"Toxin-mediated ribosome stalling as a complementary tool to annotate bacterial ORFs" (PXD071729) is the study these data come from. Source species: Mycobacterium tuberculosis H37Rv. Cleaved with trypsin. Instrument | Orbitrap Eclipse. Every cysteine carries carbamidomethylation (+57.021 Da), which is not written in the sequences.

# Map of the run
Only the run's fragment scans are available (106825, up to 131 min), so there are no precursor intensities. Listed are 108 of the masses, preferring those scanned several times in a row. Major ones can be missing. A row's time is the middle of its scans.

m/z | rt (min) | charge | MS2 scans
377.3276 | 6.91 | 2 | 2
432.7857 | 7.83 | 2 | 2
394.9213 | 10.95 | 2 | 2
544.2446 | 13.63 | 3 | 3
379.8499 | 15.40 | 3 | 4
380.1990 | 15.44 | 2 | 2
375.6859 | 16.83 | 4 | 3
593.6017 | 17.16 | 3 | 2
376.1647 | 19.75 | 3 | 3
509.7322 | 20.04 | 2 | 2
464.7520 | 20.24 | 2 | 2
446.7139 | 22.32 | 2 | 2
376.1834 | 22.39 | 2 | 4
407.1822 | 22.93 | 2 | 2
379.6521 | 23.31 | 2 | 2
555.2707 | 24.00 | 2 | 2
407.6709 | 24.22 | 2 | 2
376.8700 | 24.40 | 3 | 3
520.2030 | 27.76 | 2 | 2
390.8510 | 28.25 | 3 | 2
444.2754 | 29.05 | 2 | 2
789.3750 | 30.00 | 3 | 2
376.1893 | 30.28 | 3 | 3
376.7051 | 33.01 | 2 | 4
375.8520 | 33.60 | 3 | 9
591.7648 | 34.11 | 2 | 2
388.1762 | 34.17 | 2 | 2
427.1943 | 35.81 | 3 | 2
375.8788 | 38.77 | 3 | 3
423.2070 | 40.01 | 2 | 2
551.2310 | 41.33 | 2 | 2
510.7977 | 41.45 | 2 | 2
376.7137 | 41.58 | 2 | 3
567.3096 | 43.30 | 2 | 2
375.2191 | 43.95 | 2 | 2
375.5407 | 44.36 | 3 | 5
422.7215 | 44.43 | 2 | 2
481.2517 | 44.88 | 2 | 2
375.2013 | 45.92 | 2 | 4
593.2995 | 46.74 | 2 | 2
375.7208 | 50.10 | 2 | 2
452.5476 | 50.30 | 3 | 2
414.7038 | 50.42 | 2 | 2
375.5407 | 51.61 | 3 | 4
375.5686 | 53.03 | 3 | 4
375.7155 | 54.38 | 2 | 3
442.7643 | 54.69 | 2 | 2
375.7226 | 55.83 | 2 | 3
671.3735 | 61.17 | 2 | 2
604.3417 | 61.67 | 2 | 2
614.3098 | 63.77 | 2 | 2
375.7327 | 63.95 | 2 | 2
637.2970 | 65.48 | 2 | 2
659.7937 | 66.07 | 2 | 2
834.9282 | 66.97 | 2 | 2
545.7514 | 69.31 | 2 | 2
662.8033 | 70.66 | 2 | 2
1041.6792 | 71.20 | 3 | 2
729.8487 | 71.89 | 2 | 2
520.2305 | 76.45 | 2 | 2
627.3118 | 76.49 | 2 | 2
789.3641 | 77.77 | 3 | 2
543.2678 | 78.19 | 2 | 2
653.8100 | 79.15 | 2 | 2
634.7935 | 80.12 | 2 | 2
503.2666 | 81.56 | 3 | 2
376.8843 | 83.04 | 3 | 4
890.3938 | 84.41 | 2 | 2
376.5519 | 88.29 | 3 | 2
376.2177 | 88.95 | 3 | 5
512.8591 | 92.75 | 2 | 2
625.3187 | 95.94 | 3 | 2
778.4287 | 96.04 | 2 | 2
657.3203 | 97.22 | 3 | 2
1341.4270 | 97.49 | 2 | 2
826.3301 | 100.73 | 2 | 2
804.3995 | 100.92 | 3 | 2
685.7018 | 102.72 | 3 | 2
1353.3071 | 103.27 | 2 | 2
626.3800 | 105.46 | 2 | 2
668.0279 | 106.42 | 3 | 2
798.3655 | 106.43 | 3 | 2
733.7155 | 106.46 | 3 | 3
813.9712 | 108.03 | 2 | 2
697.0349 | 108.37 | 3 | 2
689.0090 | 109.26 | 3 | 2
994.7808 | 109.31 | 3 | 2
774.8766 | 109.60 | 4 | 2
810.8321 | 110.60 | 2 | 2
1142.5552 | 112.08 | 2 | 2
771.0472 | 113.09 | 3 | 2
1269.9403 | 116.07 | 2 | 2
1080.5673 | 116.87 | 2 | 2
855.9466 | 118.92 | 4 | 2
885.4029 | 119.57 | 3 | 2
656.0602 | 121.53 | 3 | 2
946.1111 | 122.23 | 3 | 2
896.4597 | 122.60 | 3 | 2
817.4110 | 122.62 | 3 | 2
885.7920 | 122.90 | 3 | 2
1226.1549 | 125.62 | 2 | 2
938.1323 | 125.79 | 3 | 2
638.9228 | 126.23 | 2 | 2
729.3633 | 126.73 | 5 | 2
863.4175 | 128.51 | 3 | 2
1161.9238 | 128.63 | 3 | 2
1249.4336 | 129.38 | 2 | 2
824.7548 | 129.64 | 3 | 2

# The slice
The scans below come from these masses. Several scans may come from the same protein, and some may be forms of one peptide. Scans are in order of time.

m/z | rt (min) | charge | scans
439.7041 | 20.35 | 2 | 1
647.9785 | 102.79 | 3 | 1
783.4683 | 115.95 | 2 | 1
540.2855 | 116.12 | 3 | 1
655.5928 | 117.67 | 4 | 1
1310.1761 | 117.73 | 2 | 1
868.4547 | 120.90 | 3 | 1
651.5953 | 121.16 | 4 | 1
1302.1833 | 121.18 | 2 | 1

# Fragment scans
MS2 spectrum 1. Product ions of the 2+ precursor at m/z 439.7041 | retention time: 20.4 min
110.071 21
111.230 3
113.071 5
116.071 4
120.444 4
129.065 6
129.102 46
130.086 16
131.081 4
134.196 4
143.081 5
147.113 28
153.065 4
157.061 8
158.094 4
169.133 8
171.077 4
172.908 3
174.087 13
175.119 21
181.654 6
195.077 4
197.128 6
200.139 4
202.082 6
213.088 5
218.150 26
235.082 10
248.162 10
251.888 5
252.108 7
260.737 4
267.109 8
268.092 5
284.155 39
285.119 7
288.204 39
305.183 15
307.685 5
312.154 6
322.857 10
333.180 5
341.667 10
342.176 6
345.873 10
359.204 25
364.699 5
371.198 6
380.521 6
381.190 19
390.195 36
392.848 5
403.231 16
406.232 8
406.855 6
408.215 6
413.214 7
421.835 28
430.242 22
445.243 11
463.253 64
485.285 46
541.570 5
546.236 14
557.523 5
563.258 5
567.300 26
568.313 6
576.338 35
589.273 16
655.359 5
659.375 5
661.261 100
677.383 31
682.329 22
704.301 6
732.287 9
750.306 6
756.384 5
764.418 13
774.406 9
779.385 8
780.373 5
Fragment matches: no assignments
Suggested sequence: no reliable match
Seems to contain ions of: NSTIGTGTK [z=2] - 147.113 y1, 202.082 b2, 248.162 y2, 305.183 y3, 406.232 y4, 463.253 y5, 576.338 y6, 677.383 y7, 764.418 y8

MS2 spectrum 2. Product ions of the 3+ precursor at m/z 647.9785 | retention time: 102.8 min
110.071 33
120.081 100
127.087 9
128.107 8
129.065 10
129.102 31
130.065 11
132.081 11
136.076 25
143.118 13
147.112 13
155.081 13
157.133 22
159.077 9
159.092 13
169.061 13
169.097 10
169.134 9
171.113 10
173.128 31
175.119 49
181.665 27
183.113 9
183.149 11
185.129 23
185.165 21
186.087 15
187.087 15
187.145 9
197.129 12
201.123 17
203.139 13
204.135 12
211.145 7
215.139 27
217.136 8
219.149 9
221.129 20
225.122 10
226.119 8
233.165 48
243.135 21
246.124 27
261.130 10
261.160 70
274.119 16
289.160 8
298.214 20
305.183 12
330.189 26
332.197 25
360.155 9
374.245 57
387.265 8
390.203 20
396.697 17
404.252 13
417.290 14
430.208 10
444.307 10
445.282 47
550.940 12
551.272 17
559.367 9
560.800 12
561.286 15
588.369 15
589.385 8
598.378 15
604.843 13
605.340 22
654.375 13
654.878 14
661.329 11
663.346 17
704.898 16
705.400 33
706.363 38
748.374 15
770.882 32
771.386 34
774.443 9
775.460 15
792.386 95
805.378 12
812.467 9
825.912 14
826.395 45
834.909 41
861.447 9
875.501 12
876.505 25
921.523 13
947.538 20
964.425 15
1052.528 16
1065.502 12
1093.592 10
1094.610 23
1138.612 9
Fragment matches: 175.119 y1 +R, 444.307 y3 +LR, 560.800 y10 2+, 706.363 y13 2+ +SGF, 770.882 y14 2+ +E, 834.909 y15 2+ +Q, 274.119 b2 +SW, 825.912 y15-H2O 2+, 826.395 y15-NH3 2+, 246.124 a2, 120.081 immonium F, 159.092 immonium W, 771.386 y14 2+ isotope
Suggested sequence: SWQESGFNVFSGGDLRR
Probability: 0.90

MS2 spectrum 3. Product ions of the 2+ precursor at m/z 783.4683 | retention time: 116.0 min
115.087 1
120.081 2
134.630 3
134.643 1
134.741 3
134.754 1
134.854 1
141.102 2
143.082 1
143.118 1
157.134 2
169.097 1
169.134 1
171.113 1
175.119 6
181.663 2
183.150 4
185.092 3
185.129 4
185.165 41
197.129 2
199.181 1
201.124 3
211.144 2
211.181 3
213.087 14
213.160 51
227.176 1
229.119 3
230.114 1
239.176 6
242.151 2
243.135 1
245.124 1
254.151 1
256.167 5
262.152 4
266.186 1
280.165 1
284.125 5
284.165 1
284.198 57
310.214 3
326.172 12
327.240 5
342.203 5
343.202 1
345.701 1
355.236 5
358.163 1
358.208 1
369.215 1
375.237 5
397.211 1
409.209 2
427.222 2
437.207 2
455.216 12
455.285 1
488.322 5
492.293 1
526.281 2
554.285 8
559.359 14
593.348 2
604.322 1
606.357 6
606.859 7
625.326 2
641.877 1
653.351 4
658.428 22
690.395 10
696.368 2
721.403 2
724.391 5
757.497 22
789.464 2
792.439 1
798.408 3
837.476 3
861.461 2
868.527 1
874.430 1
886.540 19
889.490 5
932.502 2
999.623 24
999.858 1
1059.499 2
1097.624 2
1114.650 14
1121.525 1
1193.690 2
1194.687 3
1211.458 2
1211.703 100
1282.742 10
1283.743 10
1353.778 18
Fragment matches: 175.119 y1 +R, 262.152 y2 +S, 375.237 y3 +L, 488.322 y4 +L, 559.359 y5 +A, 658.428 y6 +V, 757.497 y7 +V, 886.540 y8 +E, 999.623 y9 +L, 1114.650 y10 +D, 1211.703 y11 +P, 606.357 y11 2+, 1282.742 y12 +A, 641.877 y12 2+, 1353.778 y13 +A, 213.160 b2 +VL, 284.198 b3 +A, 355.236 b4 +A, 245.124 y2-NH3, 358.208 y3-NH3, 868.527 y8-H2O, 1097.624 y10-NH3, 1193.690 y11-H2O, 1194.687 y11-NH3, 266.186 b3-H2O, 185.165 a2, 327.240 a4, 115.087 internal-AA-CO, 141.102 internal-AP-CO, 143.082 internal-AA, 143.118 internal-VA-CO, 157.134 internal-LA-CO, 169.097 internal-AP, 171.113 internal-VA, 185.092 internal-PD-CO, 185.129 internal-LA, 199.181 internal-LL-CO, 201.124 internal-LS, 213.087 internal-PD, 227.176 internal-LL, 229.119 internal-DL, 243.135 internal-LE, 256.167 internal-LAA, 284.125 internal-APD, 326.172 internal-PDL, 342.203 internal-LEV, 358.163 internal-DLE, 397.211 internal-APDL, 455.216 internal-PDLE, 554.285 internal-PDLEV, 653.351 internal-PDLEVV, 606.859 y11 2+ isotope, 1283.743 y12 isotope
Suggested sequence: VLAAPDLEVVALLSR
Probability: 0.99

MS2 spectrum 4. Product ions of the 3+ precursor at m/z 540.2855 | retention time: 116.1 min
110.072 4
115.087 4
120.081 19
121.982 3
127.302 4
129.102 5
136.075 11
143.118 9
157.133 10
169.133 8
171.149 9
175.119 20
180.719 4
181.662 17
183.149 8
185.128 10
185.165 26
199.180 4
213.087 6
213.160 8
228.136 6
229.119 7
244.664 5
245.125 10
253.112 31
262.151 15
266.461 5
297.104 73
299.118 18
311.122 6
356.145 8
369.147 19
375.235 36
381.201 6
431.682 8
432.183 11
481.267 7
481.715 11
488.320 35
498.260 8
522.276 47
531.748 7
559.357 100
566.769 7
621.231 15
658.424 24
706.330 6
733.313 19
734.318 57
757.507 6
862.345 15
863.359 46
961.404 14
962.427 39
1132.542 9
Against scan 3, this peptide measures about 52.91 Da heavier. The peaks in common include scan 3's b2, y1, y2, y3, y4, y5 and y6.
Fragment matches: 175.119 y1 +R, 262.151 y2 +S, 375.235 y3 +L, 488.320 y4 +L, 244.664 y4 2+, 559.357 y5 +A, 658.424 y6 +V, 213.160 b2 +VL, 733.313 b7, 862.345 b8 +E, 245.125 y2-NH3, 185.165 a2
Suggested sequence: VLAAPDLEVVALLSR and an iron(III) ion in place of three protons (+52.911 Da), position not fixed by the fragments
Probability: 0.90

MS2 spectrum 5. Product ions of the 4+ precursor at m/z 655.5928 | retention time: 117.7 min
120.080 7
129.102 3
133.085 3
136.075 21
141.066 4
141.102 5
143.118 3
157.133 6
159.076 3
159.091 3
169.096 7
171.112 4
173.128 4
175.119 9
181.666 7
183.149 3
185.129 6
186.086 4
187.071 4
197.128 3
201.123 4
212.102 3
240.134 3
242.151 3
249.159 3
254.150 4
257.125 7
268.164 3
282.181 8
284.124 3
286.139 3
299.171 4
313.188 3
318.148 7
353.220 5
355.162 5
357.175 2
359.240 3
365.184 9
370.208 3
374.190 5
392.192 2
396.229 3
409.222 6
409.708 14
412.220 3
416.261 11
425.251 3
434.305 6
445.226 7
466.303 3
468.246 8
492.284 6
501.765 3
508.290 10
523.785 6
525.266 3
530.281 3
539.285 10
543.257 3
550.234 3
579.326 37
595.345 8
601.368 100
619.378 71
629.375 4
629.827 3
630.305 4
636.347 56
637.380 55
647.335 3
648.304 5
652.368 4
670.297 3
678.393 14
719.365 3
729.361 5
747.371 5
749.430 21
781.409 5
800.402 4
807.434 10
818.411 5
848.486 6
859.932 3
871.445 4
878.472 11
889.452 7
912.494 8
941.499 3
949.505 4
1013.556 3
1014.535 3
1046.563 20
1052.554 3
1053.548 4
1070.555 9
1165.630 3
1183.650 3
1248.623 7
Fragment matches: 175.119 y1 +R, 409.222 y3 +YA, 508.290 y4 +V, 579.326 y5 +A, 678.393 y6 +V, 807.434 y7 +E, 878.472 y8 +A, 949.505 y9 +A, 1046.563 y10 +P, 523.785 y10 2+, 1248.623 y12 +SD, 318.148 b3 +M[Oxidation]GI, 648.304 b7, 747.371 b8 +V, 818.411 b9 +A, 889.452 b10 +A, 392.192 y3-NH3, 141.066 b2-CH4SO, 254.150 b3-CH4SO, 412.220 b5-CH4SO, 729.361 b8-H2O, 800.402 b9-H2O, 871.445 b10-H2O, 240.134 internal-PAA, 242.151 internal-VAA, 257.125 internal-GQA, 299.171 internal-LGQ, 313.188 internal-QAL, 370.208 internal-ALGQ, 136.075 immonium Y
Suggested sequence: M[Oxidation]GISAATVAALGQALSDPAAEVAVYAR
Probability: 0.99
Further peaks fit a co-eluting peptide: ADPALALELGTYLGYGALR [z=3] - 187.071 b2, 284.124 b3, 355.162 b4, 359.240 y3, 416.261 y4, 468.246 b5, 539.285 b6, 636.347 y6, 652.368 b7, 749.430 y7, 781.409 b8, 912.494 y8, 1183.650 y11

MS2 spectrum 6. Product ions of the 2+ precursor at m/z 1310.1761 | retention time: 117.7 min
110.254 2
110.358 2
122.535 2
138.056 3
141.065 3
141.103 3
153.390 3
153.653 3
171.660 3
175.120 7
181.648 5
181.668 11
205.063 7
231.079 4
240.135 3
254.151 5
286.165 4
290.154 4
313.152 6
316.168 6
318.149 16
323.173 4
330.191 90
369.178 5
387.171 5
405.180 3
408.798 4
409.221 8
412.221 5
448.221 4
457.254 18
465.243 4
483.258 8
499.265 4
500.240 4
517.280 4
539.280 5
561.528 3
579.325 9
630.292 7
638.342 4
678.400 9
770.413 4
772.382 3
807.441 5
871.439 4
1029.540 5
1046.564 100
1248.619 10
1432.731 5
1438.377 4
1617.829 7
Same neutral mass as scan 5, in a different charge state and at about the same time. Shared peaks include that scan's b3, y1, y3, y5, y6, y7, y10 and y12.
Fragment matches: 175.120 y1 +R, 409.221 y3 +YA, 579.325 y5 +AV, 678.400 y6 +V, 807.441 y7 +E, 1046.564 y10 +PAA, 1248.619 y12 +SD, 1432.731 y14 +AL, 1617.829 y16 +GQ, 205.063 b2 +M[Oxidation]G, 318.149 b3 +I, 405.180 b4 +S, 1029.540 y10-NH3, 772.382 y15-NH3 2+, 141.065 b2-CH4SO, 254.151 b3-CH4SO, 387.171 b4-H2O, 412.221 b5-CH4SO, 483.258 b6-CH4SO, 630.292 b7-H2O, 871.439 b10-H2O, 290.154 a3, 240.135 internal-PAA, 369.178 internal-PAAE, 539.280 internal-PAAEVA
Suggested sequence: M[Oxidation]GISAATVAALGQALSDPAAEVAVYAR
Probability: 0.90

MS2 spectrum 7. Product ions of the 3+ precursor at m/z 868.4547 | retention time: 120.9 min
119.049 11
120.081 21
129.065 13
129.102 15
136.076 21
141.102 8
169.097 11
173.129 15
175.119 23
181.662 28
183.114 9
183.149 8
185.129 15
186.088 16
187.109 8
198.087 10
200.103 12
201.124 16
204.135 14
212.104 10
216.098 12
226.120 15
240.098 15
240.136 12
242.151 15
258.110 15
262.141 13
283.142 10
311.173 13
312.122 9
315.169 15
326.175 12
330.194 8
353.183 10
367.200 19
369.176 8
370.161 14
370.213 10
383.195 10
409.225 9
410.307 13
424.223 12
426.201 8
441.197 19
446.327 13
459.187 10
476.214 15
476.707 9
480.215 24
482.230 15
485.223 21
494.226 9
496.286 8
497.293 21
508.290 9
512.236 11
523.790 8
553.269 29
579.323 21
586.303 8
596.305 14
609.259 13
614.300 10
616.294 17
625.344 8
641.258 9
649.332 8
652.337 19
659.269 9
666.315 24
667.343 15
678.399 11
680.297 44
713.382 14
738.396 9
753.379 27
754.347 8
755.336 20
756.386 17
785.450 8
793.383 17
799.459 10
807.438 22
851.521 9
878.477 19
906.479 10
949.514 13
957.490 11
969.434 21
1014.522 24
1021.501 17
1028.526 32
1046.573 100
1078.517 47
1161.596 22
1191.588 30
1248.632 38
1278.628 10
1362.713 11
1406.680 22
Against scan 6, the neutral mass is about 16.00 Da lighter. Shared peaks include scan 6's y1, y3, y5, y6, y7, y10 and y12.
Fragment matches: 175.119 y1 +R, 409.225 y3 +YA, 508.290 y4 +V, 579.323 y5 +A, 678.399 y6 +V, 807.438 y7 +E, 878.477 y8 +A, 949.514 y9 +A, 1046.573 y10 +P, 523.790 y10 2+, 1161.596 y11 +D, 1248.632 y12 +S, 616.294 y12-NH3 2+, 1028.526 y21-NH3 2+, 614.300 b7-H2O, 713.382 b8-H2O, 240.136 internal-PAA, 242.151 internal-VAA, 369.176 internal-PAAE, 370.213 internal-ALGQ, 136.076 immonium Y
Suggested sequence: MGISAATVAALGQALSDPAAEVAVYAR
Probability: 0.90

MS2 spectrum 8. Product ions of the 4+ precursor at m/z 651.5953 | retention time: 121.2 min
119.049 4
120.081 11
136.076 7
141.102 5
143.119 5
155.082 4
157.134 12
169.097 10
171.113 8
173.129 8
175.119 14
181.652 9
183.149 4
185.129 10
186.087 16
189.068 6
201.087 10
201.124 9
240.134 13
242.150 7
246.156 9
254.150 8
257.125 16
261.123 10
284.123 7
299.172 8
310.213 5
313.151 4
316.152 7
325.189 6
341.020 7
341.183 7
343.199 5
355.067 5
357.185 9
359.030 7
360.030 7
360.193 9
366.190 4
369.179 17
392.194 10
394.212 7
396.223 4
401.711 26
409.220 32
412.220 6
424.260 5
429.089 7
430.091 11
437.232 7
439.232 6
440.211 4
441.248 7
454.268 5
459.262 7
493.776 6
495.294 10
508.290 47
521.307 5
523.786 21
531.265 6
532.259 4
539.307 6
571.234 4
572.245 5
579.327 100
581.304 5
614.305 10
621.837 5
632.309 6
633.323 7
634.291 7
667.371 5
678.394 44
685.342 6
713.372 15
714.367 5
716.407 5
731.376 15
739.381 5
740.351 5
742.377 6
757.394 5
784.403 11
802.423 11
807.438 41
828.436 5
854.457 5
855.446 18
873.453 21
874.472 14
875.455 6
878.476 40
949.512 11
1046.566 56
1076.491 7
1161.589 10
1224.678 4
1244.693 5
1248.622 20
The same neutral mass as scan 7, in a different charge state and at about the same time. The peaks in common include scan 7's y6, y7, y8, y9, y10, y10 2+, y11 and y12.
Fragment matches: 175.119 y1 +R, 246.156 y2 +A, 409.220 y3 +Y, 508.290 y4 +V, 579.327 y5 +A, 678.394 y6 +V, 807.438 y7 +E, 878.476 y8 +A, 949.512 y9 +A, 1046.566 y10 +P, 523.786 y10 2+, 1161.589 y11 +D, 581.304 y11 2+, 1248.622 y12 +S, 189.068 b2 +MG, 531.265 b6, 632.309 b7 +T, 731.376 b8 +V, 873.453 b10 +AA, 392.194 y3-NH3, 614.305 b7-H2O, 713.372 b8-H2O, 784.403 b9-H2O, 855.446 b10-H2O, 141.102 internal-PA-CO, 143.119 internal-GI-CO, 157.134 internal-AL-CO, 169.097 internal-PA, 171.113 internal-GI, 173.129 internal-IS-CO, 185.129 internal-AL, 186.087 internal-GQ, 201.087 internal-AE, 201.124 internal-IS, 240.134 internal-PAA, 242.150 internal-VAA, 257.125 internal-GQA, 284.123 internal-DPA, 299.172 internal-LGQ, 316.152 internal-LSD, 343.199 internal-ISAA, 369.179 internal-PAAE, 136.076 immonium Y
Suggested sequence: MGISAATVAALGQALSDPAAEVAVYAR
Probability: 0.99

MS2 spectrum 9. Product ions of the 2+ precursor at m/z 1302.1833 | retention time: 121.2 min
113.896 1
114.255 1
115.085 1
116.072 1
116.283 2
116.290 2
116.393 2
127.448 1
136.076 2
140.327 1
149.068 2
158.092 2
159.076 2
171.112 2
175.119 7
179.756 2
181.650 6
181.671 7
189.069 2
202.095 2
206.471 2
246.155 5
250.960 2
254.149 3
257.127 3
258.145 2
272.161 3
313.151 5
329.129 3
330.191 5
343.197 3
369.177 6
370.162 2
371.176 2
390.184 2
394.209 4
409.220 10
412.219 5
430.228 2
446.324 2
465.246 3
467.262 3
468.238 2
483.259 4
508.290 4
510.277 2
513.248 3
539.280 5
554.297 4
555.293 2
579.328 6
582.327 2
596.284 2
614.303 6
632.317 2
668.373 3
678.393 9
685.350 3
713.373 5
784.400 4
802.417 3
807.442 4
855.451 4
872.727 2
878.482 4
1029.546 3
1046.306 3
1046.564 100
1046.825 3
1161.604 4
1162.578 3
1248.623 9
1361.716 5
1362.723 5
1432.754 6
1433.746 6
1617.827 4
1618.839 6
The same neutral mass as scan 8, in a different charge state and at about the same time. Shared peaks include scan 8's y4, y5, y6, y7, y8, y10, y11 and y12.
Fragment matches: 175.119 y1 +R, 246.155 y2 +A, 409.220 y3 +Y, 508.290 y4 +V, 579.328 y5 +A, 678.393 y6 +V, 807.442 y7 +E, 878.482 y8 +A, 1046.564 y10 +PA, 1161.604 y11 +D, 1248.623 y12 +S, 1361.716 y13 +L, 1432.754 y14 +A, 1617.827 y16 +GQ, 189.069 b2 +MG, 632.317 b7, 802.417 b9 +VA, 158.092 y1-NH3, 1029.546 y10-NH3, 371.176 b4-H2O, 513.248 b6-H2O, 614.303 b7-H2O, 713.373 b8-H2O, 784.400 b9-H2O, 855.451 b10-H2O, 159.076 internal-SA, 171.112 internal-GI, 254.149 internal-ISA-H2O, 257.127 internal-GQA, 258.145 internal-GIS, 272.161 internal-ISA, 343.197 internal-ISAA, 369.177 internal-PAAE, 136.076 immonium Y, 1362.723 y13 isotope, 1433.746 y14 isotope, 1618.839 y16 isotope
Suggested sequence: MGISAATVAALGQALSDPAAEVAVYAR
Probability: 0.99

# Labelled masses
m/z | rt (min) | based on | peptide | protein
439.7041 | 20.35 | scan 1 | no label | -
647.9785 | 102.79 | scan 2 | SWQESGFNVFSGGDLRR | espG5
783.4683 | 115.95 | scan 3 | VLAAPDLEVVALLSR | espG5
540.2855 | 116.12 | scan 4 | VLAAPDLEVVALLSR plus an iron(III) ion in place of three protons (+52.911 Da), site not determined | espG5
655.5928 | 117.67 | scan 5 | M[Oxidation]GISAATVAALGQALSDPAAEVAVYAR | espG5
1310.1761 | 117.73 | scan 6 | M[Oxidation]GISAATVAALGQALSDPAAEVAVYAR | espG5
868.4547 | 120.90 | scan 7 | MGISAATVAALGQALSDPAAEVAVYAR | espG5
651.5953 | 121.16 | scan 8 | MGISAATVAALGQALSDPAAEVAVYAR | espG5
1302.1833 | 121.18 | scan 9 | MGISAATVAALGQALSDPAAEVAVYAR | espG5

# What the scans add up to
- Scans 2, 3, 4, 5, 6, 7, 8 and 9: 3 peptides of ESX-5 secretion-associated protein EspG5 (espG5, O53943). These scans cover residues 77-91 and 185-228 of its 300 residues.